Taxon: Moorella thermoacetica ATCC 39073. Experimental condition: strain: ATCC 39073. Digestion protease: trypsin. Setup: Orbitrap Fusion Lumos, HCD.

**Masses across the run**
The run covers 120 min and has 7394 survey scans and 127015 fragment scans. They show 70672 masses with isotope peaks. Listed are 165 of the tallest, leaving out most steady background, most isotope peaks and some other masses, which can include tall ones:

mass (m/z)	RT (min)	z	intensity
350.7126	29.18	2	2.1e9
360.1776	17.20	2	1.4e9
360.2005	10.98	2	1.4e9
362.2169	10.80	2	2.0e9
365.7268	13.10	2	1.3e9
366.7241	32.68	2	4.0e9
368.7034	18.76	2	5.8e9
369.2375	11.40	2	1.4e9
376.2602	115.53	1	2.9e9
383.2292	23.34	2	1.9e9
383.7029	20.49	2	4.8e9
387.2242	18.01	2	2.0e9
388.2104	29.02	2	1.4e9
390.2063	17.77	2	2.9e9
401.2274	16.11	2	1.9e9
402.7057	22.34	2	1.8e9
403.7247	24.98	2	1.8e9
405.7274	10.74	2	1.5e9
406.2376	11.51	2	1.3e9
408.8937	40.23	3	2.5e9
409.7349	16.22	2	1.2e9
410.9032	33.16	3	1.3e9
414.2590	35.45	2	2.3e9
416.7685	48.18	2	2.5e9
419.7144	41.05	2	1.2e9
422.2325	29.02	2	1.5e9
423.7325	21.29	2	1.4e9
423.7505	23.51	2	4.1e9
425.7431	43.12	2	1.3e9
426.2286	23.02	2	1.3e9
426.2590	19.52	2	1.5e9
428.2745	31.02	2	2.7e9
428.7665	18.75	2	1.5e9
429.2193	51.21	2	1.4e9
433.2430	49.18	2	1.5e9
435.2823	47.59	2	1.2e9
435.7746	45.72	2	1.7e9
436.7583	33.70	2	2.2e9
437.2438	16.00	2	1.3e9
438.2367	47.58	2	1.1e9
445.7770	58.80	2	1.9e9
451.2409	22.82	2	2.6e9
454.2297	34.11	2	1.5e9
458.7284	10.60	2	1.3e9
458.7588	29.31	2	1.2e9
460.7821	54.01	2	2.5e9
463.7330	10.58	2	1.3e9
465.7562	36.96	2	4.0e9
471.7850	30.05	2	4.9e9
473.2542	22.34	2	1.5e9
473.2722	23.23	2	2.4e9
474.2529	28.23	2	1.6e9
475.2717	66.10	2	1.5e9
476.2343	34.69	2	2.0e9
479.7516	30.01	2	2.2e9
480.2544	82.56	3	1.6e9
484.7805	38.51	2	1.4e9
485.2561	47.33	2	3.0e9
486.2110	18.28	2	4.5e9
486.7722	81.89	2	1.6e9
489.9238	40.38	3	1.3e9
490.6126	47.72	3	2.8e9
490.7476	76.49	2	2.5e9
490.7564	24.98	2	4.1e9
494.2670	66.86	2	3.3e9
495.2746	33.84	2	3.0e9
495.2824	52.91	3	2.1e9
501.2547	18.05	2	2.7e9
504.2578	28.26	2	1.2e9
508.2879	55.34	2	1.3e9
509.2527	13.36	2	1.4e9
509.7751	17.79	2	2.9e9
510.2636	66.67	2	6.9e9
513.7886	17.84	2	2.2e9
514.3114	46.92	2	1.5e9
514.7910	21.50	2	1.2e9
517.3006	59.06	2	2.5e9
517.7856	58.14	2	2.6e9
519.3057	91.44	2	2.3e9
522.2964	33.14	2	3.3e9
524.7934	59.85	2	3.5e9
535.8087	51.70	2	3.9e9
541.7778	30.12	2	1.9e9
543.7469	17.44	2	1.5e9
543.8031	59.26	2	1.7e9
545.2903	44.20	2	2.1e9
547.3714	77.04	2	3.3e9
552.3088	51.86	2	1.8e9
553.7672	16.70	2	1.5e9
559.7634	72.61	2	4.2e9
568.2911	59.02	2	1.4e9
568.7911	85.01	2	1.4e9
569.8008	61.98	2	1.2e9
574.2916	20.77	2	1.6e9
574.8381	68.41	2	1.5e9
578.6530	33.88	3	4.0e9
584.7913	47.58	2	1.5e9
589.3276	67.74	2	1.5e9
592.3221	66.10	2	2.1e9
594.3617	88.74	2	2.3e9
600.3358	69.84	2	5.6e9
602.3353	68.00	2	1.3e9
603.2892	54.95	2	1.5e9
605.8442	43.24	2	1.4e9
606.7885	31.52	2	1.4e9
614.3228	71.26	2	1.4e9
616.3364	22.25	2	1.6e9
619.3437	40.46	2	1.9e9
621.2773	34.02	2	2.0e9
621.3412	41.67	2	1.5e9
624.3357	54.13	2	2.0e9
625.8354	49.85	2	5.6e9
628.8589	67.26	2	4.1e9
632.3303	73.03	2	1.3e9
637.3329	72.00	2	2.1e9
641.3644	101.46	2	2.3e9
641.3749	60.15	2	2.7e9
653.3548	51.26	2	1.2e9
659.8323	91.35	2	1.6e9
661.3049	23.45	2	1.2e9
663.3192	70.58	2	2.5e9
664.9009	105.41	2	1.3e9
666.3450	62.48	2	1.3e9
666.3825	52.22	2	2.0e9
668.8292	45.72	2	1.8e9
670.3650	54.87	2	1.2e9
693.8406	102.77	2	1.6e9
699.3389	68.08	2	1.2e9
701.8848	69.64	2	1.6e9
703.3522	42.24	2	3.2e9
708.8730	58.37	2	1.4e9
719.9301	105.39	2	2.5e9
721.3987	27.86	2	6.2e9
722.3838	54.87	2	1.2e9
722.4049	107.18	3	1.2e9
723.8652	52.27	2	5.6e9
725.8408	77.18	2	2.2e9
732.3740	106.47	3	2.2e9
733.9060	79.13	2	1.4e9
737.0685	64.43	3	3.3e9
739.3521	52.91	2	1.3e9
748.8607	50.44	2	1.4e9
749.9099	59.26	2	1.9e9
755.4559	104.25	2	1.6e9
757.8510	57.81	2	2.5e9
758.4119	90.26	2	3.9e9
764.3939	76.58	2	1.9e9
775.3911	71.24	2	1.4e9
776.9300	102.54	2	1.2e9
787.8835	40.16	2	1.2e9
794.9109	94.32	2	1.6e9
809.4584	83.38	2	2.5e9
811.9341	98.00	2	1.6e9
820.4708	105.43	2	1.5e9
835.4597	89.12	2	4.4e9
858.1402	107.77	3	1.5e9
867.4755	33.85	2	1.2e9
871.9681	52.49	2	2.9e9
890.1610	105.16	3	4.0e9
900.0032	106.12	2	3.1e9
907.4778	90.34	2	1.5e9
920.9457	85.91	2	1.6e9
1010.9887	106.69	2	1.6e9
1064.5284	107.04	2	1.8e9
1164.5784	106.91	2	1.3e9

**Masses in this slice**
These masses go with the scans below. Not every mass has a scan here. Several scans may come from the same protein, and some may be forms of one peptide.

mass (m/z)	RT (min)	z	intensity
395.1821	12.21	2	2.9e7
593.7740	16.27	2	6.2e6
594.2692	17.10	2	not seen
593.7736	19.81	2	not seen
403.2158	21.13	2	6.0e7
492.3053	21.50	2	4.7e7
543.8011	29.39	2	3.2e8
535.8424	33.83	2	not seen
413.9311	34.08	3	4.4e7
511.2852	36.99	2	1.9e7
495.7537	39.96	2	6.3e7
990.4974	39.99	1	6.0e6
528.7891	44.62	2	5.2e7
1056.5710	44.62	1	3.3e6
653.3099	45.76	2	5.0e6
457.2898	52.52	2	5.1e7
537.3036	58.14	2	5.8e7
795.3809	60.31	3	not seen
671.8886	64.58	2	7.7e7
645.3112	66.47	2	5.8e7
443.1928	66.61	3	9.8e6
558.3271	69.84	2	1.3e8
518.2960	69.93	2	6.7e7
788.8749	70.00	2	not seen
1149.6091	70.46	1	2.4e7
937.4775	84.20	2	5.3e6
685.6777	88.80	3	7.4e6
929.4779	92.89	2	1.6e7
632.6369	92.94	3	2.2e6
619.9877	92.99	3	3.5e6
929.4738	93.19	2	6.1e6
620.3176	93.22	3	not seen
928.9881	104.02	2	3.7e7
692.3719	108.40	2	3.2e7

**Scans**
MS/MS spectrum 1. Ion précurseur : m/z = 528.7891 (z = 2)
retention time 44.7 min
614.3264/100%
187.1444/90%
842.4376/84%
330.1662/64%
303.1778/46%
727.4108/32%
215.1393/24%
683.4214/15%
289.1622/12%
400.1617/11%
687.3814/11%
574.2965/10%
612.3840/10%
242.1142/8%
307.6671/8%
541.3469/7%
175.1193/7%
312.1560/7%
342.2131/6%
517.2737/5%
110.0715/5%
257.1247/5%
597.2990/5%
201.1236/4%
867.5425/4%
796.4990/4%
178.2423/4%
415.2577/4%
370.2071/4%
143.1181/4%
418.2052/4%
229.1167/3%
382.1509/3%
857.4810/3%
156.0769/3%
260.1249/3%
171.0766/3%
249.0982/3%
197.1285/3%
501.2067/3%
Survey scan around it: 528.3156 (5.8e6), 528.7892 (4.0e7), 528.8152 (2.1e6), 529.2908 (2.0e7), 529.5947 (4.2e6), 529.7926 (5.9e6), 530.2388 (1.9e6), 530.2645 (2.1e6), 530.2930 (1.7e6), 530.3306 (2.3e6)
Peak labels:
y1 +R	175.1193
y2 +Q	303.1778
y3 +D	418.2052
y4 +V	517.2737
y5 +P	614.3264
y5^2	307.6671
y6 +L	727.4108
y7 +D	842.4376
b2 +TL	215.1393
b3 +D	330.1662
y5-17	597.2990
b2-18	197.1285
b3-18	312.1560
a2	187.1444
LD-28 internal	201.1236
LD internal	229.1167
Suggested sequence: TLDLPVDQR (firm, 99%)
Another precursor seems to contribute: STALAAGLPVR/2 at m/z 528.31, with b3 260.1249, y5 541.3469, y6 612.3840, y7 683.4214, y9 867.5425

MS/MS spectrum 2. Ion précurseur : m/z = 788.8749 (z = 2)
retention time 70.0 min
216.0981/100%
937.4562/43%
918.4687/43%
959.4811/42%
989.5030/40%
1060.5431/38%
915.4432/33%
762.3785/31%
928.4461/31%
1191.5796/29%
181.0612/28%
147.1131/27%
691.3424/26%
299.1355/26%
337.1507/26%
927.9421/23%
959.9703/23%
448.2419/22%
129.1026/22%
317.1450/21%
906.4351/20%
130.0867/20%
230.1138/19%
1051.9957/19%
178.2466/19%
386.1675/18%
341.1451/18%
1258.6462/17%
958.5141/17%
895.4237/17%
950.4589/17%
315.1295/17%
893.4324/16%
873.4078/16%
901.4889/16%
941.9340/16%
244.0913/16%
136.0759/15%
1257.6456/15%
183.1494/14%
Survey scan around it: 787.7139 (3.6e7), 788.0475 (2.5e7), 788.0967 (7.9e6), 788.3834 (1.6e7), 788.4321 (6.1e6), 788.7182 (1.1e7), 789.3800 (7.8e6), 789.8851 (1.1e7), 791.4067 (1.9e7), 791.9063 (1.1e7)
Peak labels:
y1 +K	147.1131
y4 +SVD	448.2419
y6 +GW	691.3424
y7 +A	762.3785
y9 +GV	918.4687
y10 +A	989.5030
y11 +A	1060.5431
y12 +M	1191.5796
b3 +GGE	244.0913
b4 +A	315.1295
b5 +A	386.1675
y1-18	129.1026
y1-17	130.0867
a3	216.0981
Suggested sequence: GGEAAMAAGVAGWSVDK (firm, 99%)

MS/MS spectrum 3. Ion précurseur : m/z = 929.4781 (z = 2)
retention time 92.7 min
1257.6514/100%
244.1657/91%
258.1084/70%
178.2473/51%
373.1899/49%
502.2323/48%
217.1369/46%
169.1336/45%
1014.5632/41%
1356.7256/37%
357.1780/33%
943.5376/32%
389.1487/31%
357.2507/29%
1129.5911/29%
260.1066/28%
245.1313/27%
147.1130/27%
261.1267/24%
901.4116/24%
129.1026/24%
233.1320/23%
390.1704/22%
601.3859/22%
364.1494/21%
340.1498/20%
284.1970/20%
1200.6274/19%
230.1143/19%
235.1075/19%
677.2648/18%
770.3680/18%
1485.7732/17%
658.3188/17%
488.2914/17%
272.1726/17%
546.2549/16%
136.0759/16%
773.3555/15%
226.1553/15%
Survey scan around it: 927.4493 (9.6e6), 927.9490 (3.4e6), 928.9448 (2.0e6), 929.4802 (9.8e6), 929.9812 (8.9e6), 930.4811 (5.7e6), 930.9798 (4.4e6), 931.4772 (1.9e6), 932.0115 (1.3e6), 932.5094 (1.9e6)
Peak labels:
y1 +K	147.1130
y2 +P	244.1657
y3 +L	357.2507
y4 +M	488.2914
y9	943.5376
y10 +A	1014.5632
y11 +D	1129.5911
y12 +A	1200.6274
y13 +G	1257.6514
y14 +V	1356.7256
y15 +E	1485.7732
b2 +LM	245.1313
b3 +Q	373.1899
b4 +E	502.2323
b6 +VG	658.3188
y1-18	129.1026
y2-18	226.1553
a2	217.1369
QE-28 internal	230.1143
QE internal	258.1084
MQ internal	260.1066
QEV internal	357.1780
MQE internal	389.1487
Suggested sequence: LMQEVGADAGGIDLMLPK (firm, 99%)

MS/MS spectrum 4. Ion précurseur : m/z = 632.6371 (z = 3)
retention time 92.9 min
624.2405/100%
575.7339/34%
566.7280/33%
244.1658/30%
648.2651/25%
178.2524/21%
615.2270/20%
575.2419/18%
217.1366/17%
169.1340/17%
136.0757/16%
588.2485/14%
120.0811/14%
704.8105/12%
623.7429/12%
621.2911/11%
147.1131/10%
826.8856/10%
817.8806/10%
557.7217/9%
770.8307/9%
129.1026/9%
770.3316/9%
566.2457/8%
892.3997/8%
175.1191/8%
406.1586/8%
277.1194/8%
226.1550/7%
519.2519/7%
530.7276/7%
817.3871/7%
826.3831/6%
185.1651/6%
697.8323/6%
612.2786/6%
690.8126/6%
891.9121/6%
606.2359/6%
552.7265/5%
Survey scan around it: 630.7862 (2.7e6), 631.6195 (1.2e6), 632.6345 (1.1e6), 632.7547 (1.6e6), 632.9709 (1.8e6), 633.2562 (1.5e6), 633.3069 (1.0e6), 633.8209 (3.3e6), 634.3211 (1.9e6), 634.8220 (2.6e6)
Peak labels:
y1 +K	147.1131
y2 +P	244.1658
y14^2	697.8323
y16^2 +QE	826.3831
y17^2 +M	891.9121
y1-18	129.1026
y2-18	226.1550
y16-18^2	817.3871
y16-17^2	817.8806
a2	217.1366
y16^2 iso1	826.8856
Suggested sequence: LMQEVGADAGGIDLMLPK + a calcium ion in place of two protons (+37.947 Da) (site open) (tentative, 40%)

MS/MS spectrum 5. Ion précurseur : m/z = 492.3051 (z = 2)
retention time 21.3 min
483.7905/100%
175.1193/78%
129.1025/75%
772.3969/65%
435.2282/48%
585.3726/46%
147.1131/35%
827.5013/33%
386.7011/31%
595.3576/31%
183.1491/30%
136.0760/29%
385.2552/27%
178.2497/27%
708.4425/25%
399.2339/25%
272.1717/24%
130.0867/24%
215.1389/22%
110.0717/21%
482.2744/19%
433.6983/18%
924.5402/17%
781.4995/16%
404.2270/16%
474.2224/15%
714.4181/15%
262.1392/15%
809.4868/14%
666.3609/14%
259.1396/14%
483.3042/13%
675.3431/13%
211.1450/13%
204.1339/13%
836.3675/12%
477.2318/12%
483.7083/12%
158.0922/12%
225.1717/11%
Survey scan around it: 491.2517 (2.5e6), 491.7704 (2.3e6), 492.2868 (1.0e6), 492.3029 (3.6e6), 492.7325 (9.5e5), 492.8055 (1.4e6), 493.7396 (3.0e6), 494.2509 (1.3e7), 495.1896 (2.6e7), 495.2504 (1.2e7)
Peak labels:
y1 +R	175.1193
y5	585.3726
y6 +E	714.4181
y7 +L	827.5013
b3 +RLE	399.2339
b5 +PV	595.3576
b6 +L	708.4425
b7 +T	809.4868
y1-17	158.0922
y2-17	259.1396
a7	781.4995
precursor-18^2	483.3042
precursor-17^2	483.7905
Suggested sequence: RLEPVLTR (firm, 99%)

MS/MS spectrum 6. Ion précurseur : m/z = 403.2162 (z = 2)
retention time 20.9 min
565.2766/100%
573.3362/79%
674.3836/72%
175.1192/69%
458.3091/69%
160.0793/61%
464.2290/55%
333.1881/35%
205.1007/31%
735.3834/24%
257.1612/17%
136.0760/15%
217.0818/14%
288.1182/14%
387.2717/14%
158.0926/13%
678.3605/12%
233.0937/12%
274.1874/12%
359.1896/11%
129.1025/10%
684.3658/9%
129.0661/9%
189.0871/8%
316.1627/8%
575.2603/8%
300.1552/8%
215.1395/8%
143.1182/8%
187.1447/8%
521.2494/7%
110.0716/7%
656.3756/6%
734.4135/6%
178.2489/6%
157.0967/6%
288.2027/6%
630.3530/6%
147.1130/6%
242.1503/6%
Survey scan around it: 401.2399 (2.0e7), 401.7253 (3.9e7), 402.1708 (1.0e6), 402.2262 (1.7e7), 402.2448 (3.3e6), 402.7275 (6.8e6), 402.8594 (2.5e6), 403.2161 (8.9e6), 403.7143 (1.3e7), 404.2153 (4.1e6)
Peak labels:
y1 +R	175.1192
y2 +V	274.1874
y3 +I	387.2717
y4 +A	458.3091
y5 +D	573.3362
y6 +T	674.3836
b2 +MT	233.0937
y1-17	158.0926
y2-17	257.1612
y6-18	656.3756
a2	205.1007
TD-28 internal	189.0871
TD internal	217.0818
TDA internal	288.1182
DAI internal	300.1552
Suggested sequence: MTDAIVR (firm, 99%)

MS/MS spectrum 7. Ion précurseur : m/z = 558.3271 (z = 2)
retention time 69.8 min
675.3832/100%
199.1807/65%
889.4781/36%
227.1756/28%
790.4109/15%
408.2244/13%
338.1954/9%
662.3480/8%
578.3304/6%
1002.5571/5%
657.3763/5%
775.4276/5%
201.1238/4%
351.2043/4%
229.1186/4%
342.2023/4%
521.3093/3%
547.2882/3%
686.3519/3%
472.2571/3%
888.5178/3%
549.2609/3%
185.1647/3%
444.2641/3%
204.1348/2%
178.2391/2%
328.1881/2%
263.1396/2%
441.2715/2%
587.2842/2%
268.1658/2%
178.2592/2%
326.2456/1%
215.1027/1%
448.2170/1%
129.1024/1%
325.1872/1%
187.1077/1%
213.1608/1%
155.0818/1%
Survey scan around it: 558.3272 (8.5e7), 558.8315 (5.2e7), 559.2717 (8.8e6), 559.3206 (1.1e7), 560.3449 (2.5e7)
Peak labels:
y2 +GK	204.1348
y3 +F	351.2043
y4 +G	408.2244
y5 +I	521.3093
y6 +G	578.3304
y7 +P	675.3832
y7^2	338.1954
y8 +D	790.4109
y9 +V	889.4781
y10 +I	1002.5571
b2 +II	227.1756
b3 +V	326.2456
b4 +D	441.2715
y1-18	129.1024
y2-17	187.1077
a2	199.1807
PG internal	155.0818
IV-28 internal	185.1647
IV internal	213.1608
VD internal	215.1027
PGI internal	268.1658
PGIG internal	325.1872
IVD internal	328.1881
PGIGF internal	472.2571
Suggested sequence: IIVDPGIGFGK (firm, 99%)
Another precursor seems to contribute: DILILTGESR/2 at m/z 558.82, with b2 229.1186, b3 342.2023, y4 448.2170, y5 549.2609, y6 662.3480, y7 775.4276, y8 888.5178

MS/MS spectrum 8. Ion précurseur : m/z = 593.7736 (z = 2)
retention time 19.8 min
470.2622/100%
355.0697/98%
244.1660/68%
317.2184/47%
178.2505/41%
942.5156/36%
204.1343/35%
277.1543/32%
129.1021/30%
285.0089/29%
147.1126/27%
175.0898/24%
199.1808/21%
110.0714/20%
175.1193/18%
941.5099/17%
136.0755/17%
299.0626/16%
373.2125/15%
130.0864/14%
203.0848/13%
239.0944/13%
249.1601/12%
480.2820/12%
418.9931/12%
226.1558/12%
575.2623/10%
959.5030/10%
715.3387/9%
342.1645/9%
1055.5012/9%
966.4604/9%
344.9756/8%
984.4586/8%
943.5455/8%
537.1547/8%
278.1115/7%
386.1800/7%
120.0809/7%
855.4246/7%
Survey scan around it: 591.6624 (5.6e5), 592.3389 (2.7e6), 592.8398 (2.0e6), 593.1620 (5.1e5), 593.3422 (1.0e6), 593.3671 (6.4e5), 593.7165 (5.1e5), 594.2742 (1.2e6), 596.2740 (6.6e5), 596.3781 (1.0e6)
Peak labels:
y1 +K	147.1126
y3 +PE	373.2125
y4 +P	470.2622
y8	855.4246
y9 +E	984.4586
y10 +A	1055.5012
b2 +MA	203.0848
y1-18	129.1021
y1-17	130.0864
y9-18	966.4604
a2	175.0898
Suggested sequence: MAEDNGVPPEK (firm, 98%)

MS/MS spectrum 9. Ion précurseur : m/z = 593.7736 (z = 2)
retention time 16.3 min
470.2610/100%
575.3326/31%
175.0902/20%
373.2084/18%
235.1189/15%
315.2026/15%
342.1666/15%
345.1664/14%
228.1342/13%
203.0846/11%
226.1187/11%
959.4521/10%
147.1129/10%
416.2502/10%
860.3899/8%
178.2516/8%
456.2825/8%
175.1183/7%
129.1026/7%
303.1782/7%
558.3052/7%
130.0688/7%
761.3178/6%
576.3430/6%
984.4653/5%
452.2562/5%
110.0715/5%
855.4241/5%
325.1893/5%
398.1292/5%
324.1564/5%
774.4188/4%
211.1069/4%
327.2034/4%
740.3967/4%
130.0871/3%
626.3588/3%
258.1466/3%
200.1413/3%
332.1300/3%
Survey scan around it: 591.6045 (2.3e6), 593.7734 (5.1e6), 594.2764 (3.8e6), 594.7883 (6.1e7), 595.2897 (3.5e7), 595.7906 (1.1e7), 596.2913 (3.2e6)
The same precursor as scan 8, but 4 min earlier. Shared peaks include that scan's b2, y1, y3, y4, y8 and y9.
Peak labels:
y1 +K	147.1129
y3 +PE	373.2084
y4 +P	470.2610
y6 +GV	626.3588
y7 +N	740.3967
y8 +D	855.4241
y9 +E	984.4653
b2 +MA	203.0846
b3 +E	332.1300
y1-18	129.1026
y1-17	130.0871
y2-18	258.1466
y4-18	452.2562
a2	175.0902
PPE internal	324.1564
Suggested sequence: MAEDNGVPPEK (firm, 99%)

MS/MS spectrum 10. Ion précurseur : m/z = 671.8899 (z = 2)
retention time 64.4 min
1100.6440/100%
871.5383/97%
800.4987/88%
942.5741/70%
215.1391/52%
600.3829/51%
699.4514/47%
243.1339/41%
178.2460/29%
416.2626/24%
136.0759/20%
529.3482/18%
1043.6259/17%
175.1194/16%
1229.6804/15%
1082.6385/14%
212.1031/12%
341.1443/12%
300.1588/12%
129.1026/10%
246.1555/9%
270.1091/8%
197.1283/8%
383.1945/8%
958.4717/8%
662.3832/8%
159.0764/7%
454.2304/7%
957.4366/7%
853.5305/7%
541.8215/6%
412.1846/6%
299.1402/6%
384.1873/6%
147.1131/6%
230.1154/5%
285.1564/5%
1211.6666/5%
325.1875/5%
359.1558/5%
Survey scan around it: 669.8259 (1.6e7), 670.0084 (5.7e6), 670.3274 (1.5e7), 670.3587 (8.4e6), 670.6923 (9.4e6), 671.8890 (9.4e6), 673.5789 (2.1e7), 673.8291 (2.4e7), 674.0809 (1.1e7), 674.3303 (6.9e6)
Peak labels:
y1 +R	175.1194
y2 +A	246.1555
y4 +GI	416.2626
y5 +L	529.3482
y6 +A	600.3829
y7 +V	699.4514
y8 +T	800.4987
y9 +A	871.5383
y10 +A	942.5741
y11 +T	1043.6259
y12 +G	1100.6440
y13 +E	1229.6804
b2 +LE	243.1339
b3 +G	300.1588
y9-18	853.5305
y12-18	1082.6385
y12-18^2	541.8215
y13-18	1211.6666
b4-18	383.1945
b5-18	454.2304
a2	215.1391
GT internal	159.0764
GTA-18 internal	212.1031
GTA internal	230.1154
EGTA internal	359.1558
Suggested sequence: LEGTAATVALGIAR (firm, 99%)

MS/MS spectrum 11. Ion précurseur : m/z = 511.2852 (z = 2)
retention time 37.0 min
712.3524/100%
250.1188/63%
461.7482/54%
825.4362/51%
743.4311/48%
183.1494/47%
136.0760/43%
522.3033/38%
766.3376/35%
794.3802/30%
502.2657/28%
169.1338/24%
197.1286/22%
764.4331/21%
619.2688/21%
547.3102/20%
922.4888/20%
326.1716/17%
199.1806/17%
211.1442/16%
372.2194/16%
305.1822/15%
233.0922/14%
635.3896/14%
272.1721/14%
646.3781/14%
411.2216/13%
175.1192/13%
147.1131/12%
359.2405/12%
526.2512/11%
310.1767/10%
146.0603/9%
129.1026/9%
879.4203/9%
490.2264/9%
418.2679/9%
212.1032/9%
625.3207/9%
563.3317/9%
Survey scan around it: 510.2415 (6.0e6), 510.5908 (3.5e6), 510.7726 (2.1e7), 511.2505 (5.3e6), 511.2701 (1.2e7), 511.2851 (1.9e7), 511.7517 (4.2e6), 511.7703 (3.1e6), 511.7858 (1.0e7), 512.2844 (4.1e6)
Peak labels:
y1 +K	147.1131
y2 +Y	310.1767
y3 +T	411.2216
y4 +D	526.2512
y5 +V	625.3207
y6 +S	712.3524
y7 +I	825.4362
y8 +P	922.4888
y8^2	461.7482
b2 +VP	197.1286
y1-18	129.1026
a2	169.1338
imm. Y	136.0760
Suggested sequence: VPISVDTYK (good, 90%)
Another precursor seems to contribute: NYPVELTGK/2 at m/z 510.77, with y3 305.1822, y4 418.2679, y5 547.3102, y6 646.3781, y7 743.4311

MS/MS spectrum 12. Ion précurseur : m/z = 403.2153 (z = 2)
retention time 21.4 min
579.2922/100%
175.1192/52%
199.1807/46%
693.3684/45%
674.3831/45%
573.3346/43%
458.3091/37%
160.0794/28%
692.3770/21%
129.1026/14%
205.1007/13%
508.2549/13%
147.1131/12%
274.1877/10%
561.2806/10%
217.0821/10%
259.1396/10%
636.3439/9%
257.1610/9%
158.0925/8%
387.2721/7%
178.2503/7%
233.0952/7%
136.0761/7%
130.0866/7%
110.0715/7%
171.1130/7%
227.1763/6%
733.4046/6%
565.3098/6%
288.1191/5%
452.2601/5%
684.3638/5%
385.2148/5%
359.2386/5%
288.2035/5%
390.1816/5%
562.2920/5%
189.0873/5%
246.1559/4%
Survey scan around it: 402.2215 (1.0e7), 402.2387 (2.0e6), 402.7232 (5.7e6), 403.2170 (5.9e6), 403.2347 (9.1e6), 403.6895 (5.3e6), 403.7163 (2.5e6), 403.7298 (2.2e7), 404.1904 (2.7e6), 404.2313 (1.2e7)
Same precursor as scan 6 and at about the same time. Recurring here: scan 6's b2, y1, y2, y3, y4, y5 and y6.
Peak labels:
y1 +R	175.1192
y2 +V	274.1877
y3 +I	387.2721
y4 +A	458.3091
y5 +D	573.3346
y6 +T	674.3831
b2 +MT	233.0952
y1-17	158.0925
y2-17	257.1610
a2	205.1007
TDA internal	288.1191
Suggested sequence: MTDAIVR (firm, 99%)

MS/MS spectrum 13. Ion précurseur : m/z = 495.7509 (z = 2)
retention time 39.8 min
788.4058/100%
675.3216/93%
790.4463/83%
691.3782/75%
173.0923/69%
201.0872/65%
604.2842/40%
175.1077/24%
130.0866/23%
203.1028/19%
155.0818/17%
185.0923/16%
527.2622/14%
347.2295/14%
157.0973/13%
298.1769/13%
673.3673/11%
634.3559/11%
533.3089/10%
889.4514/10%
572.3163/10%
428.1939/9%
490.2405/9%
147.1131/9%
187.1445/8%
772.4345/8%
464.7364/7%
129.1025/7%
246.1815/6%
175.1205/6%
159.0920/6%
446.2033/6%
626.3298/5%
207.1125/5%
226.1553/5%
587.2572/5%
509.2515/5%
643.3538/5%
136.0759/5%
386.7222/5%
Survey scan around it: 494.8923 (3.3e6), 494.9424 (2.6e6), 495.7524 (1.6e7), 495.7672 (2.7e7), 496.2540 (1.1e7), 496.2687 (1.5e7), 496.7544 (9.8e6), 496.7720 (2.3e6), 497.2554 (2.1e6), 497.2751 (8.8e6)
Peak labels:
y1 +R	175.1205
y3 +WE	490.2405
y4 +N	604.2842
y5 +A	675.3216
y6 +L	788.4058
y7 +T	889.4514
b2 +TT	203.1028
y4-17	587.2572
b2-18	185.0923
b3-18	298.1769
a2	175.1077
imm. W	159.0920
Suggested sequence: TTLANWER (good, 90%)

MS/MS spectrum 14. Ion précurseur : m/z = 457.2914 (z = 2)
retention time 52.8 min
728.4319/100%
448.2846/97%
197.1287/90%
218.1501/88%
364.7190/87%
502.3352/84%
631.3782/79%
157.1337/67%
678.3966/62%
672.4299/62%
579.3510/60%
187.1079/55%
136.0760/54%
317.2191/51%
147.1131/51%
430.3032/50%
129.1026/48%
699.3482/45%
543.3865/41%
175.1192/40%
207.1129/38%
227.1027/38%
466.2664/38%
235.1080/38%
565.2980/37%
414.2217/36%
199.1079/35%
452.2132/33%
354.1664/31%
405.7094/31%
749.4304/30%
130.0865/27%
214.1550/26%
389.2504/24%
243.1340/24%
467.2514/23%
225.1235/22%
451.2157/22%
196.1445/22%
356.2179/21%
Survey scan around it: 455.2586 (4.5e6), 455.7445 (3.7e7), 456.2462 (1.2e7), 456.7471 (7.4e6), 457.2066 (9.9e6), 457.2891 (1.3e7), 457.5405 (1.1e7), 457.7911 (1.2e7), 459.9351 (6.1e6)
Peak labels:
y1 +K	147.1131
y2 +A	218.1501
y3 +V	317.2191
y4 +L	430.3032
y5 +L	543.3865
y6 +E	672.4299
y1-18	129.1026
y1-17	130.0865
b2-17	225.1235
b3-17	354.1664
b4-18	466.2664
b4-17	467.2514
b5-18	579.3510
a2	214.1550
precursor-18^2	448.2846
LEL internal	356.2179
Suggested sequence: QLELLVAK (firm, 99%)

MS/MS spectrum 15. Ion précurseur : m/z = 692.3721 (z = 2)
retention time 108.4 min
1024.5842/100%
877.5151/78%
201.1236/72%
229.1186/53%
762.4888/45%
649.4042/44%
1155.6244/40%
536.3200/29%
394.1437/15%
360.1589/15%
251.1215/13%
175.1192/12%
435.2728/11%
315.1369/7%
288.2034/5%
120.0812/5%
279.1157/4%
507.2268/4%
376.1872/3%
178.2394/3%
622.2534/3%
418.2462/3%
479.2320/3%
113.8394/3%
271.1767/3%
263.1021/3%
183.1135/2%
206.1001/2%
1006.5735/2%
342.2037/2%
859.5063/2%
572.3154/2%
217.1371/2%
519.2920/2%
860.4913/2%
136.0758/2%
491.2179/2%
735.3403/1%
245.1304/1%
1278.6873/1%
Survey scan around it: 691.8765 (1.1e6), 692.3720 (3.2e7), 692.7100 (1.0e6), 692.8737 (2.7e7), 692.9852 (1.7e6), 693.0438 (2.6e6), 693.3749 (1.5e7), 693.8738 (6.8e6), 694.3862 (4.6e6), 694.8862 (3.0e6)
Peak labels:
y1 +R	175.1192
y2 +L	288.2034
y3 +F	435.2728
y4 +T	536.3200
y5 +L	649.4042
y6 +I	762.4888
y7 +D	877.5151
y8 +F	1024.5842
y9 +M	1155.6244
b2 +DL	229.1186
b3 +M	360.1589
b4 +F	507.2268
b5 +D	622.2534
b6 +I	735.3403
y2-17	271.1767
y3-17	418.2462
y4-17	519.2920
y7-18	859.5063
y7-17	860.4913
y8-18	1006.5735
a2	201.1236
a4	479.2320
LM-28 internal	217.1371
LM internal	245.1304
MF-28 internal	251.1215
FD internal	263.1021
MF internal	279.1157
DIL internal	342.2037
FDI internal	376.1872
MFD internal	394.1437
imm. F	120.0812
Suggested sequence: DLMFDILTFLR (firm, 99%)

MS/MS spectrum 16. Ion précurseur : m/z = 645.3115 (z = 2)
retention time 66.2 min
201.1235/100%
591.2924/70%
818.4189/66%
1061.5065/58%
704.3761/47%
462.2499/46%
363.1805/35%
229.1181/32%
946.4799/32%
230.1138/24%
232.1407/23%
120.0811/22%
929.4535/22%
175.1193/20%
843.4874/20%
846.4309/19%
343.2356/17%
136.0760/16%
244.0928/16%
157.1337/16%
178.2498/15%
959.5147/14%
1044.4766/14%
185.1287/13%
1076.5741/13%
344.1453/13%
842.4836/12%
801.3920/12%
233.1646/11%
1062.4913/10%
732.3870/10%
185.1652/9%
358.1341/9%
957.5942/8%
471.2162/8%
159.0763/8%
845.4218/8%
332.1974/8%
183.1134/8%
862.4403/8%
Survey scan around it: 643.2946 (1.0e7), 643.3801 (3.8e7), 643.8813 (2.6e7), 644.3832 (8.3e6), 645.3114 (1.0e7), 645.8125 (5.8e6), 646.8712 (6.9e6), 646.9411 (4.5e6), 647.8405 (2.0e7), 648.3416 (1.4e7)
Peak labels:
y1 +R	175.1193
y2 +G	232.1407
y3 +M	363.1805
y4 +V	462.2499
y5 +E	591.2924
y6 +L	704.3761
y7 +N	818.4189
y8 +Q	946.4799
y9 +D	1061.5065
b2 +DL	229.1181
b3 +D	344.1453
y7-17	801.3920
y8-17	929.4535
y9-17	1044.4766
a2	201.1235
DQ internal	244.0928
DQN internal	358.1341
Suggested sequence: DLDQNLEVMGR (firm, 99%)

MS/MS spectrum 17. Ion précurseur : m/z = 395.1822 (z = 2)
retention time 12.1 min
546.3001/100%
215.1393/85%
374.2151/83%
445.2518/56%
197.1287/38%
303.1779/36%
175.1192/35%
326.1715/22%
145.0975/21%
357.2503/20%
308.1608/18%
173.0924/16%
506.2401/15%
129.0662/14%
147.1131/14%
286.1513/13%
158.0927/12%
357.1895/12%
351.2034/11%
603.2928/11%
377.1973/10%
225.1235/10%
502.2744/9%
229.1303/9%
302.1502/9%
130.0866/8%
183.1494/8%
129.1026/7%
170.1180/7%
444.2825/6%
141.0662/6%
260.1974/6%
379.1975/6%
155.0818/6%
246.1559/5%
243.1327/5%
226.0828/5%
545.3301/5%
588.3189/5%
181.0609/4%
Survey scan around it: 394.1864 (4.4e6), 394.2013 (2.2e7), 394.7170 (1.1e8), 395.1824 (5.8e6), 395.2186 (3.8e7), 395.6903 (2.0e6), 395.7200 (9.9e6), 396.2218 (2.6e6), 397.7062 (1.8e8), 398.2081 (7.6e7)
Peak labels:
y1 +R	175.1192
y2 +A	246.1559
y3 +M	377.1973
y4 +E	506.2401
y5 +P	603.2928
y5^2	302.1502
y1-17	158.0927
y2-17	229.1303
Suggested sequence: ADPEMAR (good, 90%)
Another precursor seems to contribute: EITAAGAR/2 at m/z 394.72, with b2 243.1327, y3 303.1779, y4 374.2151, y5 445.2518, y6 546.3001

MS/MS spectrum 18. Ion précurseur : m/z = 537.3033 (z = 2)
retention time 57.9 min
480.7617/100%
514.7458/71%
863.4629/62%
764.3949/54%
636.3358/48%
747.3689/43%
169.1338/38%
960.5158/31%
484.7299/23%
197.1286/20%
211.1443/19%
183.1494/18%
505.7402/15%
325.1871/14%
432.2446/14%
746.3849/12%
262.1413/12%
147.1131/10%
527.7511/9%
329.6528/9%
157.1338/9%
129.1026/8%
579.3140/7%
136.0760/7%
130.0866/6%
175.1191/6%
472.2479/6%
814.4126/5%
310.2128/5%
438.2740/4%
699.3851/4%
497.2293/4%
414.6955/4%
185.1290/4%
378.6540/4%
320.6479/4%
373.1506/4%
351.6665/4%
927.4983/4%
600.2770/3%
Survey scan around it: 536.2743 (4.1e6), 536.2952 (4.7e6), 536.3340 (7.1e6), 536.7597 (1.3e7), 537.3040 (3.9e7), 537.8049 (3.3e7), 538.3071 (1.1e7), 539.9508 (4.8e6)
Peak labels:
y1 +K	147.1131
y2 +D	262.1413
y4 +GL	432.2446
y5 +F	579.3140
y6 +G	636.3358
y7 +Q	764.3949
y8 +V	863.4629
y9 +P	960.5158
y9^2	480.7617
b2 +LP	211.1443
b3 +V	310.2128
b4 +Q	438.2740
b7 +GFG	699.3851
b9 +LD	927.4983
y1-18	129.1026
y1-17	130.0866
y7-18	746.3849
y7-17	747.3689
y9-17^2	472.2479
a2	183.1494
PV-28 internal	169.1338
PV internal	197.1286
PVQ internal	325.1871
Suggested sequence: LPVQGFGLDK (firm, 99%)

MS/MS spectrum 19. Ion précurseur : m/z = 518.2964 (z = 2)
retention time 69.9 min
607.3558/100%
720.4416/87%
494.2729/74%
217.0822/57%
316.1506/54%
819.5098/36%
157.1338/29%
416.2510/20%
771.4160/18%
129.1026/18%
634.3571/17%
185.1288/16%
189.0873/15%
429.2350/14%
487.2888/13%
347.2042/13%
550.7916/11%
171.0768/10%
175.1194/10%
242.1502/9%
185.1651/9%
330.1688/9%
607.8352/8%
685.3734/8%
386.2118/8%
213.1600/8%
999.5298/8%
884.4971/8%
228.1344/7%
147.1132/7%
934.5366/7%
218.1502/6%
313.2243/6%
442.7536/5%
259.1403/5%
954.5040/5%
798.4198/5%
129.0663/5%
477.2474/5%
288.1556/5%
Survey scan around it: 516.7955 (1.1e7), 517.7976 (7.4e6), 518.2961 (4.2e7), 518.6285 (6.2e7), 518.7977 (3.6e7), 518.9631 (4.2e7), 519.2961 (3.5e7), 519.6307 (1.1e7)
Peak labels:
y1 +R	175.1194
y3 +AT	347.2042
y4 +F	494.2729
y5 +I	607.3558
y6 +L	720.4416
y7 +V	819.5098
y8 +D	934.5366
b2 +TD	217.0822
b3 +V	316.1506
b4 +L	429.2350
y2-17	259.1403
y4-17	477.2474
a2	189.0873
a3	288.1556
VL-28 internal	185.1651
VL internal	213.1600
Suggested sequence: TDVLIFATR (firm, 99%)
Another precursor seems to contribute: LAGVLTDIHFAPTAK/3 at m/z 518.63, with y1 147.1132, b2 185.1288, y2 218.1502, b3 242.1502, y4 416.2510, y5 487.2888, y6 634.3571, y7 771.4160, y8 884.4971, y9 999.5298

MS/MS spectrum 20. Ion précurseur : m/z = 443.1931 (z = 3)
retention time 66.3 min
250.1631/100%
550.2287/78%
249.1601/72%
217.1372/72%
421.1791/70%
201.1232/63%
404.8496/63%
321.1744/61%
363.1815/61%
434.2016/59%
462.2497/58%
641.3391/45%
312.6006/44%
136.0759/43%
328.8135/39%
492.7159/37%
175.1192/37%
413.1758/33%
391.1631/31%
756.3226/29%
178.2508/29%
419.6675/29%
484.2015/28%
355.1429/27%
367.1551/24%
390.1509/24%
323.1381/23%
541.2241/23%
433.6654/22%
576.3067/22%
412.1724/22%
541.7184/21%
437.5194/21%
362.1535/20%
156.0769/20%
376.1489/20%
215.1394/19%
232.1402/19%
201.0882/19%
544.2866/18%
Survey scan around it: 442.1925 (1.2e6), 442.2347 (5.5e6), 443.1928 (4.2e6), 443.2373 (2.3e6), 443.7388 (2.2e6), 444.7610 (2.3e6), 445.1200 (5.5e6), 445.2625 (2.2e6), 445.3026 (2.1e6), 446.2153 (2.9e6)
Compared with scan 16, this peptide measures about 37.95 Da heavier. Shared peaks include scan 16's y1, y2, y3 and y4.
Peak labels:
y1 +R	175.1192
y2 +G	232.1402
y3 +M	363.1815
y4 +V	462.2497
y9^2	550.2287
y9^3	367.1551
y10^3 +L	404.8496
y9-18^2	541.2241
y9-17^2	541.7184
a2	201.1232
precursor-17^3	437.5194
Suggested sequence: DLDQNLEVMGR and a calcium ion in place of two protons (+37.947 Da), position not fixed by the fragments (good, 90%)

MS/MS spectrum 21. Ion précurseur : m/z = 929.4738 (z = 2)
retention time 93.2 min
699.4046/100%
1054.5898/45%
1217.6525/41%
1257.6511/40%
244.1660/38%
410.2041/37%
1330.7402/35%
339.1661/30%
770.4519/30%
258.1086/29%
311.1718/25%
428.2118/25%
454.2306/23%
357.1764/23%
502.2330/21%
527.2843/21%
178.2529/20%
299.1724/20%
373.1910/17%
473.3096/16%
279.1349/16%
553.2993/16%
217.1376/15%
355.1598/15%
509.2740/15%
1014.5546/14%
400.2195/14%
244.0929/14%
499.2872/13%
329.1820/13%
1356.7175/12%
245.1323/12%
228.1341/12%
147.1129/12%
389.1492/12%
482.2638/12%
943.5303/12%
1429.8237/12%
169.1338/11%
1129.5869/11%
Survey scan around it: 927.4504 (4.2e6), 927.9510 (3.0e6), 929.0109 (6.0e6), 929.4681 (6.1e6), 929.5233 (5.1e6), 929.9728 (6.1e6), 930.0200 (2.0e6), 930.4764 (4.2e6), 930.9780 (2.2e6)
Same precursor as scan 3. Recurring here: that scan's b3, b4, y1, y2, y9, y11, y13 and y14.
Peak labels:
y1 +K	147.1129
y2 +P	244.1660
y9	943.5303
y11 +DA	1129.5869
y13 +GA	1257.6511
y14 +V	1356.7175
b2 +LM	245.1323
b3 +Q	373.1910
b4 +E	502.2330
a2	217.1376
VGA internal	228.1341
ADA internal	258.1086
AGGI internal	299.1724
MQE internal	389.1492
Suggested sequence: LMQEVGADAGGIDLMLPK (firm, 99%)
Another precursor seems to contribute: EGGLAVLYGNLAPEGAVVK/2 at m/z 929.01, with b3 244.0929, b4 357.1764, b5 428.2118, y5 473.3096, b6 527.2843, y7 699.4046, y11 1054.5898, y12 1217.6525, y13 1330.7402

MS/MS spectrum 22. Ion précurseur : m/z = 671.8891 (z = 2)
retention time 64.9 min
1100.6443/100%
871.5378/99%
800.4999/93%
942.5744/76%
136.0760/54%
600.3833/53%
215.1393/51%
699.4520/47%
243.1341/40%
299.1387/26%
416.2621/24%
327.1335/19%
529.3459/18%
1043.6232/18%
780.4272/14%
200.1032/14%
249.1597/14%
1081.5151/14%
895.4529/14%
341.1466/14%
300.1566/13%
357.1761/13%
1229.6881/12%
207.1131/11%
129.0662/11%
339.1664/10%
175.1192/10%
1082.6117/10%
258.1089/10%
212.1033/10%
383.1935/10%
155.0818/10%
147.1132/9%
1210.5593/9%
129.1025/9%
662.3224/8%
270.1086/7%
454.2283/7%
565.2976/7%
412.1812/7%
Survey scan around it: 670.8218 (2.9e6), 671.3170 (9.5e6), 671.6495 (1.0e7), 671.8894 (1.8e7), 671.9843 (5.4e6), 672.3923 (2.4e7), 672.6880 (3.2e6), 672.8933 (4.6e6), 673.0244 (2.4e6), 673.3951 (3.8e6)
Same precursor as scan 10. Recurring here: that scan's y6, y7, y8, y9, y10, y11, y12 and y13.
Peak labels:
y1 +R	175.1192
y4 +GIA	416.2621
y5 +L	529.3459
y6 +A	600.3833
y7 +V	699.4520
y8 +T	800.4999
y9 +A	871.5378
y10 +A	942.5744
y11 +T	1043.6232
y12 +G	1100.6443
y13 +E	1229.6881
b2 +LE	243.1341
b3 +G	300.1566
b4-18	383.1935
b5-18	454.2283
a2	215.1393
Suggested sequence: LEGTAATVALGIAR (firm, 99%)
Another precursor seems to contribute: GAAYYYLEGEDSKGDFVK/3 at m/z 671.32, with b2 129.0662, y1 147.1132, b3 200.1032, y5 565.2976, y7 780.4272, y8 895.4529, y10 1081.5151, y11 1210.5593

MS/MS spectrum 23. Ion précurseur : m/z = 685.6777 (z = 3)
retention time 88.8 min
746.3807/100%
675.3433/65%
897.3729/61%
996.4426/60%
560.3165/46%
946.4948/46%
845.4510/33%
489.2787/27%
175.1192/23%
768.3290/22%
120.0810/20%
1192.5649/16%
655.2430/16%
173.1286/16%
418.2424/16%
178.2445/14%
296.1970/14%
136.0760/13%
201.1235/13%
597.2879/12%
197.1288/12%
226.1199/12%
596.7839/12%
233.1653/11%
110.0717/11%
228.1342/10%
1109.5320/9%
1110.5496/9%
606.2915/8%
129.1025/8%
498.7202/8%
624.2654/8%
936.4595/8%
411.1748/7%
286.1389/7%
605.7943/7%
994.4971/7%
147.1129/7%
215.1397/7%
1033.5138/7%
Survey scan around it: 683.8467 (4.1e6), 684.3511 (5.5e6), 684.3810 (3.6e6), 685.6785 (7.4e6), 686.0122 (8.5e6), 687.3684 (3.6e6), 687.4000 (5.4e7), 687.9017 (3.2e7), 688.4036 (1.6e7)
Peak labels:
y1 +R	175.1192
y4 +TAA	418.2424
y5 +A	489.2787
y6 +A	560.3165
y7 +D	675.3433
y8 +A	746.3807
y9 +V	845.4510
y10 +T	946.4948
b3 +SWH	411.1748
b5 +DE	655.2430
b6 +I	768.3290
b7 +E	897.3729
b8 +V	996.4426
b8^2	498.7202
b9 +I	1109.5320
b10^2 +T	605.7943
b10-18	1192.5649
b10-18^2	596.7839
TV-28 internal	173.1286
IT-18 internal	197.1288
TV internal	201.1235
IT internal	215.1397
VAD internal	286.1389
imm. H	110.0717
b10-18^2 iso1	597.2879
b10^2 iso1	606.2915
Suggested sequence: SWHDEIEVITVADAATAAR (firm, 99%)

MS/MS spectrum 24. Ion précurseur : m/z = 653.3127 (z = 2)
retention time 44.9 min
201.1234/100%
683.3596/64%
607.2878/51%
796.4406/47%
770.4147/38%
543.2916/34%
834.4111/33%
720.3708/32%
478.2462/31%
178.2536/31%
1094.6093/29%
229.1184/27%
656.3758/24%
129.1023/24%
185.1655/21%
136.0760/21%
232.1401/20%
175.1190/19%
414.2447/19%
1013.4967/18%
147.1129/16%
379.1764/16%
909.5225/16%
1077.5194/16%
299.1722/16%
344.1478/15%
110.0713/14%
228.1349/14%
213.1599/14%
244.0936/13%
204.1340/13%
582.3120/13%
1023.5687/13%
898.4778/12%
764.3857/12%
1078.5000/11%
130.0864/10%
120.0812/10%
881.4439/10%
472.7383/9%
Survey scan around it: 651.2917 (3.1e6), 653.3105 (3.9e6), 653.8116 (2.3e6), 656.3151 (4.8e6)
Against scan 16, the neutral mass is about 16.00 Da heavier. The peaks in common include that scan's b2, b3, y1 and y2. Shifted by that mass: scan 16's y3 to 379.1764, y4 to 478.2462, y5 to 607.2878, y6 to 720.3708, y7 to 834.4111.
Peak labels:
y1 +R	175.1190
y2 +G	232.1401
y3 +M[+15.9949]	379.1764
y4 +V	478.2462
y5 +E	607.2878
y6 +L	720.3708
y7 +N	834.4111
b2 +DL	229.1184
b3 +D	344.1478
y4-64	414.2447
y5-64	543.2916
y6-64	656.3758
y7-64	770.4147
y8-64	898.4778
y8-18^2	472.7383
y9-64	1013.4967
a2	201.1234
Suggested sequence: DLDQNLEVM[+15.9949]GR (firm, 99%)

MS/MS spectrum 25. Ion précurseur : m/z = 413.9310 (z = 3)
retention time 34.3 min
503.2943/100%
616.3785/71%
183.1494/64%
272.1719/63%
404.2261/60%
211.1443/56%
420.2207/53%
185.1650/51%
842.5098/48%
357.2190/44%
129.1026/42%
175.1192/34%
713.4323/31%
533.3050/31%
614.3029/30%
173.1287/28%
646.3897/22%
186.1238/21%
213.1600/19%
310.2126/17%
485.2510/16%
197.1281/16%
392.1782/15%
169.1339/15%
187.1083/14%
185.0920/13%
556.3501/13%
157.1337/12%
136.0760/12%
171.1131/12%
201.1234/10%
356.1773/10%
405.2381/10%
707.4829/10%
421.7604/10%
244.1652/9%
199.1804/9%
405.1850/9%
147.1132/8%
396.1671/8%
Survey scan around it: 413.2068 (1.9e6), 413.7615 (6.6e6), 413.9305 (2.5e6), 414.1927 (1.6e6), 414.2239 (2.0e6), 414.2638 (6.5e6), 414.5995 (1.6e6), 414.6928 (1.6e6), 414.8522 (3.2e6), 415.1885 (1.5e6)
Peak labels:
y1 +R	175.1192
y4 +GTS	420.2207
y5 +L	533.3050
y6 +L	646.3897
y8 +PV	842.5098
y8^2	421.7604
b2 +VL	213.1600
b7	707.4829
a2	185.1650
PVL internal	310.2126
Suggested sequence: VLGKPVLLGTSR (firm, 99%)
Another precursor seems to contribute: LPLVGATR/2 at m/z 413.76, with b2 211.1443, y4 404.2261, y5 503.2943, y6 616.3785, y7 713.4323

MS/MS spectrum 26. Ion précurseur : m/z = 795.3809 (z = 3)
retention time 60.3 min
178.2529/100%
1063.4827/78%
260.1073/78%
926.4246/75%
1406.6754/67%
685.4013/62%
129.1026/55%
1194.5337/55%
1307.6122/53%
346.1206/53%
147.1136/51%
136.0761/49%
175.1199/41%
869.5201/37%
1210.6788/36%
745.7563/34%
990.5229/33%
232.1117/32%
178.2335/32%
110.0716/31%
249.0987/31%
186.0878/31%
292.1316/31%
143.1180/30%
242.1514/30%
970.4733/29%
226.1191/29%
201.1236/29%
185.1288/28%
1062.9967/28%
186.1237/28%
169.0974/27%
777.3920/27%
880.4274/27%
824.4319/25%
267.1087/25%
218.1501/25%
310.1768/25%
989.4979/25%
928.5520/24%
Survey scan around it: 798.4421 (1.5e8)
Peak labels:
y1 +K	147.1136
y2 +Y	310.1768
y8	926.4246
y9 +H	1063.4827
y10 +M	1194.5337
y11 +L	1307.6122
y12 +V	1406.6754
b2 +VC[+57.0215]	260.1073
y1-18	129.1026
a2	232.1117
AAV internal	242.1514
C[+57.0215]GQ internal	346.1206
imm. H	110.0716
imm. Y	136.0761
Suggested sequence: VC[+57.0215]GQYQAAVVLMHNQEGTSYK selected as M+1 (good, 85%); else VC[+57.0215]GQYQ[+0.9840]AAVVLMHNQEGTSYK (speculative, 5%)
The extra dalton could be deamidation or an isotope peak.

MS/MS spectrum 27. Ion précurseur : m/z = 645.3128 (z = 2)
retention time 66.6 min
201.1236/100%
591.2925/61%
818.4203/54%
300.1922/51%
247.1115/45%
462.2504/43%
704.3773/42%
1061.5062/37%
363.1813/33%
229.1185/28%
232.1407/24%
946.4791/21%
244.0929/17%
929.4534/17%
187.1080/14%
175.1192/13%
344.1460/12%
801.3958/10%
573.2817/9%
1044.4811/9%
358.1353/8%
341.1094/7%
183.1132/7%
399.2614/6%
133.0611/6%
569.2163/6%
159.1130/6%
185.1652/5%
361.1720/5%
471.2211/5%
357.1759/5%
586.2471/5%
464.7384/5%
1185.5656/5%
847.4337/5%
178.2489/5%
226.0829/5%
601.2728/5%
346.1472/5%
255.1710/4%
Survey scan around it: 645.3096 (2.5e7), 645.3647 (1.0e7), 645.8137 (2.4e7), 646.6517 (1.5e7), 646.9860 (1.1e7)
Same precursor as scan 16 and at about the same time. Shared peaks include scan 16's y2, y3, y4, y5, y6, y7, y8 and y9.
Peak labels:
y1 +R	175.1192
y2 +G	232.1407
y3 +M	363.1813
y4 +V	462.2504
y5 +E	591.2925
y6 +L	704.3773
y7 +N	818.4203
y8 +Q	946.4791
y9 +D	1061.5062
b2 +DL	229.1185
b3 +D	344.1460
b5 +QN	586.2471
y5-18	573.2817
y7-17	801.3958
y8-17	929.4534
y8-18^2	464.7384
y9-17	1044.4811
b5-17	569.2163
a2	201.1236
DQ internal	244.0929
LDQ internal	357.1759
DQN internal	358.1353
LDQN internal	471.2211
Suggested sequence: DLDQNLEVMGR (firm, 99%)

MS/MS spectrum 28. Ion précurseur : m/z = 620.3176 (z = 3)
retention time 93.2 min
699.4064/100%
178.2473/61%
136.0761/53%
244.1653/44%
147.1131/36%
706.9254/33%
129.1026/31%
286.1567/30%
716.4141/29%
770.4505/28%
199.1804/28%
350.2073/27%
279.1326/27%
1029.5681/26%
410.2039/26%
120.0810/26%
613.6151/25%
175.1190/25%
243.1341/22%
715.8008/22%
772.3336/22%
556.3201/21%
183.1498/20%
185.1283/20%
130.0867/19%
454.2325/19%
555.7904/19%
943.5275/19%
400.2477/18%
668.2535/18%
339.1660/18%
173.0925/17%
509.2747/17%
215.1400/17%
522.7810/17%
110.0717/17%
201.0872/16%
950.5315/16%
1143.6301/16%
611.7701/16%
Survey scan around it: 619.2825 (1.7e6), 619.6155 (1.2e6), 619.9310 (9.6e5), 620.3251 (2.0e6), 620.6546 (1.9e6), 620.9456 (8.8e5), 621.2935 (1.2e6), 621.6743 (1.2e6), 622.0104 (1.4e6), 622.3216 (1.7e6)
Peak labels:
y1 +K	147.1131
y2 +P	244.1653
y6	716.4141
y9 +GGI	943.5275
y1-18	129.1026
y1-17	130.0867
Suggested sequence: LMQEVGADAGGIDLMLPK selected as M+1 (tentative, 45%); else LMQ[+0.9840]EVGADAGGIDLMLPK (speculative, 10%)
The extra dalton could be deamidation or an isotope peak.

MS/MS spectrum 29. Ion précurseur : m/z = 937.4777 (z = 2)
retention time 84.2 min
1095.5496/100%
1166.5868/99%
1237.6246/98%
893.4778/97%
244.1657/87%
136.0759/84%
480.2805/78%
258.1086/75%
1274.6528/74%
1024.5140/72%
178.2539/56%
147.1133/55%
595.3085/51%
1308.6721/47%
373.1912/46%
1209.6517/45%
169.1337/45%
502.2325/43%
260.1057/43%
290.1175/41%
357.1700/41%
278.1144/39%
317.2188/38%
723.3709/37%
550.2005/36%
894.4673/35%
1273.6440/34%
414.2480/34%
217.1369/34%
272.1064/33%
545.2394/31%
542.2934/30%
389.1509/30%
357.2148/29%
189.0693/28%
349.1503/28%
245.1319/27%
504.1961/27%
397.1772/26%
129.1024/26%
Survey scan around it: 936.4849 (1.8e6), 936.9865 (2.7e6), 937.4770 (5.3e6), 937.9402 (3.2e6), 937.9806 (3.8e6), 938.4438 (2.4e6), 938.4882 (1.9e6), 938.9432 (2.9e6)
Relative to scan 3, this peptide measures about 16.00 Da heavier. Recurring here: that scan's b2, b3, b4, y1 and y2. Moved by the same mass: that scan's y13 to 1273.6440.
Peak labels:
y1 +K	147.1133
y2 +P	244.1657
y13	1273.6440
b2 +LM	245.1319
b3 +Q	373.1912
b4 +E	502.2325
y1-18	129.1024
y13-64	1209.6517
a2	217.1369
Suggested sequence: LMQEVGADAGGIDLM[+15.9949]LPK (good, 90%)
Another precursor seems to contribute: MGTYNAAAAMGLQDYGIK/2 at m/z 937.94, with b2 189.0693, b3 290.1175, y3 317.2188, y4 480.2805, y5 595.3085, y6 723.3709, y8 893.4778, y9 1024.5140, y10 1095.5496, y11 1166.5868, y12 1237.6246

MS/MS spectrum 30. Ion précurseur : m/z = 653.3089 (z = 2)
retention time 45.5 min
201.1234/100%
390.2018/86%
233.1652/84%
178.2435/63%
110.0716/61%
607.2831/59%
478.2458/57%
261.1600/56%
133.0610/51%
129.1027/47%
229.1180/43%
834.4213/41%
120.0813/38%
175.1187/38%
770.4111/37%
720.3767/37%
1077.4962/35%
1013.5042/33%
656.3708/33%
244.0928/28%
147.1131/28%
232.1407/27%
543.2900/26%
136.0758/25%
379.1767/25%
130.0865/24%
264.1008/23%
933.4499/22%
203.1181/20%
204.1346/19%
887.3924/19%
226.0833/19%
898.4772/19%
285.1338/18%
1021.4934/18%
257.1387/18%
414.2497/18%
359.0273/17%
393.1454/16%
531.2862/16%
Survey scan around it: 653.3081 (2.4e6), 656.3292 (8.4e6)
Same precursor as scan 24. The peaks in common include that scan's b2, y1, y2, y3, y4, y5, y6 and y7.
Peak labels:
y1 +R	175.1187
y2 +G	232.1407
y3 +M[+15.9949]	379.1767
y4 +V	478.2458
y5 +E	607.2831
y6 +L	720.3767
y7 +N	834.4213
y9 +DQ	1077.4962
b2 +DL	229.1180
y4-64	414.2497
y5-64	543.2900
y6-64	656.3708
y7-64	770.4111
y8-64	898.4772
y9-64	1013.5042
a2	201.1234
Suggested sequence: DLDQNLEVM[+15.9949]GR (firm, 99%)

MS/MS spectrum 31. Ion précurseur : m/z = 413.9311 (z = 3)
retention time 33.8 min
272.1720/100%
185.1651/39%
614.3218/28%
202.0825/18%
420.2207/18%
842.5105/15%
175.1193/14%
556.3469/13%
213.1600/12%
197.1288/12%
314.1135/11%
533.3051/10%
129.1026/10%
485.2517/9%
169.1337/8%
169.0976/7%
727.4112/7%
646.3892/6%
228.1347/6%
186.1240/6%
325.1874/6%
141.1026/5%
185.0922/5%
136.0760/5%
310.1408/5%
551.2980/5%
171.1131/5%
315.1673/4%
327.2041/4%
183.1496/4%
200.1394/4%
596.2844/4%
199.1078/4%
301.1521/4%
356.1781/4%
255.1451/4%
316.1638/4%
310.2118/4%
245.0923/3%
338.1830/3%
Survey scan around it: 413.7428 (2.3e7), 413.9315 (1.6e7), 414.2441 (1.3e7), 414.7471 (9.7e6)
The same precursor as scan 25. Shared peaks include scan 25's b2, y1, y4, y5, y6 and y8.
Peak labels:
y1 +R	175.1193
y4 +GTS	420.2207
y5 +L	533.3051
y6 +L	646.3892
y8 +PV	842.5105
b2 +VL	213.1600
a2	185.1651
PVL internal	310.2118
Suggested sequence: VLGKPVLLGTSR (firm, 99%)

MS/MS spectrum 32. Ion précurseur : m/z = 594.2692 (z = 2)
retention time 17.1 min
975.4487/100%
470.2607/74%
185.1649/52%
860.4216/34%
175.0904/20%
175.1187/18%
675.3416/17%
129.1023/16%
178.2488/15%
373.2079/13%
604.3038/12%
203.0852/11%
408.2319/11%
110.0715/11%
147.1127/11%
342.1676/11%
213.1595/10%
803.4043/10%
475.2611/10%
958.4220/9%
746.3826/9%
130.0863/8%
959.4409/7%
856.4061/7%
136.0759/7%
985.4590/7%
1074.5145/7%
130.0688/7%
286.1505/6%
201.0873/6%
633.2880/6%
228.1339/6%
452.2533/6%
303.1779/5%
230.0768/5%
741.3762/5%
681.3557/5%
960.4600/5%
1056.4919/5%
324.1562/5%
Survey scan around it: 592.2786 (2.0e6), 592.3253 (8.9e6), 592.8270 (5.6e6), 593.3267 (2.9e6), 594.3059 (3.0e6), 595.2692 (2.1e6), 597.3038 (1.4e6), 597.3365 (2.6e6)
Relative to scan 8, this peptide measures about 0.99 Da heavier. The peaks in common include scan 8's b2, y1, y3 and y4. Moved by the same mass: scan 8's y8 to 856.4061, y10 to 1056.4919.
Peak labels:
y1 +K	147.1127
y3 +PE	373.2079
y4 +P	470.2607
y7 +N[+0.9840]GV	741.3762
y8 +D	856.4061
y10 +AE	1056.4919
b2 +MA	203.0852
y1-18	129.1023
y1-17	130.0863
y4-18	452.2533
a2	175.0904
PPE internal	324.1562
Suggested sequence: MAEDN[+0.9840]GVPPEK (good, 95%)

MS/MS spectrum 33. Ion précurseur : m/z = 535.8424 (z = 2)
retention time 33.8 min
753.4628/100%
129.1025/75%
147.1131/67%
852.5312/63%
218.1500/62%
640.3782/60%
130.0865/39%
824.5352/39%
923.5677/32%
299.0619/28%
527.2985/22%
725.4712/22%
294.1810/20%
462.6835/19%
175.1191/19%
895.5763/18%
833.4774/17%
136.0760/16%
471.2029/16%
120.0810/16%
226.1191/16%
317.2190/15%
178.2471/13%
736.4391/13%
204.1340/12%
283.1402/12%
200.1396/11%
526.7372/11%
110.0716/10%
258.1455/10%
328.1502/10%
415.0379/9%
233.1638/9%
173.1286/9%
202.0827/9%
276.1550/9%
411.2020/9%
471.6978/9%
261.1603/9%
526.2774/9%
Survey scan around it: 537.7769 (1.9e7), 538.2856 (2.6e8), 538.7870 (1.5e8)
Peak labels:
y1 +K	147.1131
y2 +A	218.1500
y3 +V	317.2190
b4	527.2985
b5 +L	640.3782
b6 +L	753.4628
b7 +V	852.5312
b8 +A	923.5677
y1-18	129.1025
y1-17	130.0865
y2-18	200.1396
b6-17	736.4391
a6	725.4712
a7	824.5352
a8	895.5763
Suggested sequence: RQLELLVAK selected as M+1 (firm, 99%)

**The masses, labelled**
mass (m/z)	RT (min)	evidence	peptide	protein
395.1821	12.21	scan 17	ADPEMAR	Dihydropteroate synthase (Q2RM90)
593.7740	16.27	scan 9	MAEDNGVPPEK	Dihydropteroate synthase (Q2RM90)
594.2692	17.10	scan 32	MAEDN[+0.9840]GVPPEK	Dihydropteroate synthase (Q2RM90)
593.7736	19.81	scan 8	MAEDNGVPPEK	Dihydropteroate synthase (Q2RM90)
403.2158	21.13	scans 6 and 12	MTDAIVR	Dihydropteroate synthase (Q2RM90)
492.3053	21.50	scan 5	RLEPVLTR	Dihydropteroate synthase (Q2RM90)
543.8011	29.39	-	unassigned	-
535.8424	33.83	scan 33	RQLELLVAK selected as M+1	Dihydropteroate synthase (Q2RM90)
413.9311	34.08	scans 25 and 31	VLGKPVLLGTSR	Dihydropteroate synthase (Q2RM90)
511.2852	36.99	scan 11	VPISVDTYK	Dihydropteroate synthase (Q2RM90)
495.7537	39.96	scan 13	TTLANWER	Dihydropteroate synthase (Q2RM90)
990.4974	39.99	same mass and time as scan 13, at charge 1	TTLANWER	Dihydropteroate synthase (Q2RM90)
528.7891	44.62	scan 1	TLDLPVDQR	Dihydropteroate synthase (Q2RM90)
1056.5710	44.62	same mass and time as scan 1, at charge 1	TLDLPVDQR	Dihydropteroate synthase (Q2RM90)
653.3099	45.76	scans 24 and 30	DLDQNLEVM[+15.9949]GR	Dihydropteroate synthase (Q2RM90)
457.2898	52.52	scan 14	QLELLVAK	Dihydropteroate synthase (Q2RM90)
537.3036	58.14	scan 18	LPVQGFGLDK	Dihydropteroate synthase (Q2RM90)
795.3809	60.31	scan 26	VC[+57.0215]GQYQAAVVLMHNQEGTSYK selected as M+1	Dihydropteroate synthase (Q2RM90)
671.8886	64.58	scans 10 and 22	LEGTAATVALGIAR	Dihydropteroate synthase (Q2RM90)
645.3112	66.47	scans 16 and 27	DLDQNLEVMGR	Dihydropteroate synthase (Q2RM90)
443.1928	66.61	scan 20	DLDQNLEVMGR plus a calcium ion in place of two protons (+37.947 Da), site not determined	Dihydropteroate synthase (Q2RM90)
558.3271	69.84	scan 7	IIVDPGIGFGK	Dihydropteroate synthase (Q2RM90)
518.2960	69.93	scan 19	TDVLIFATR	Dihydropteroate synthase (Q2RM90)
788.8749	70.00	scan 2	GGEAAMAAGVAGWSVDK	Dihydropteroate synthase (Q2RM90)
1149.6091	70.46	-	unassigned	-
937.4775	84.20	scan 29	LMQEVGADAGGIDLM[+15.9949]LPK	Dihydropteroate synthase (Q2RM90)
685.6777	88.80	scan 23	SWHDEIEVITVADAATAAR	Dihydropteroate synthase (Q2RM90)
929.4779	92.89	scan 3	LMQEVGADAGGIDLMLPK	Dihydropteroate synthase (Q2RM90)
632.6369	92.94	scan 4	LMQEVGADAGGIDLMLPK, carrying a calcium ion in place of two protons (+37.947 Da) at an undetermined site (only a guess)	Dihydropteroate synthase (Q2RM90), if the peptide is right
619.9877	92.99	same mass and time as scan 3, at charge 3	LMQEVGADAGGIDLMLPK	Dihydropteroate synthase (Q2RM90)
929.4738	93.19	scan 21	LMQEVGADAGGIDLMLPK	Dihydropteroate synthase (Q2RM90)
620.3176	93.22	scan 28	LMQEVGADAGGIDLMLPK selected as M+1 (only a guess)	Dihydropteroate synthase (Q2RM90), if the peptide is right
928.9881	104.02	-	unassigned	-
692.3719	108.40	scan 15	DLMFDILTFLR	Dihydropteroate synthase (Q2RM90)

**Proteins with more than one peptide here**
- Scans 1, 2, 3, 5, 6, 7, 8, 9, 10, 11, 12, 13, 14, 15, 16, 17, 18, 19, 20, 21, 22, 23, 24, 25, 26, 27, 29, 30, 31, 32 and 33: 20 peptides of Dihydropteroate synthase (Moth_0110, Q2RM90). These scans cover residues 2-38, 65-109, 116-123, 204-211, 218-226, 249-287, 292-324, 330-341, 348-370 and 389-395 of its 402 residues. Scans 4 and 28 may belong here too.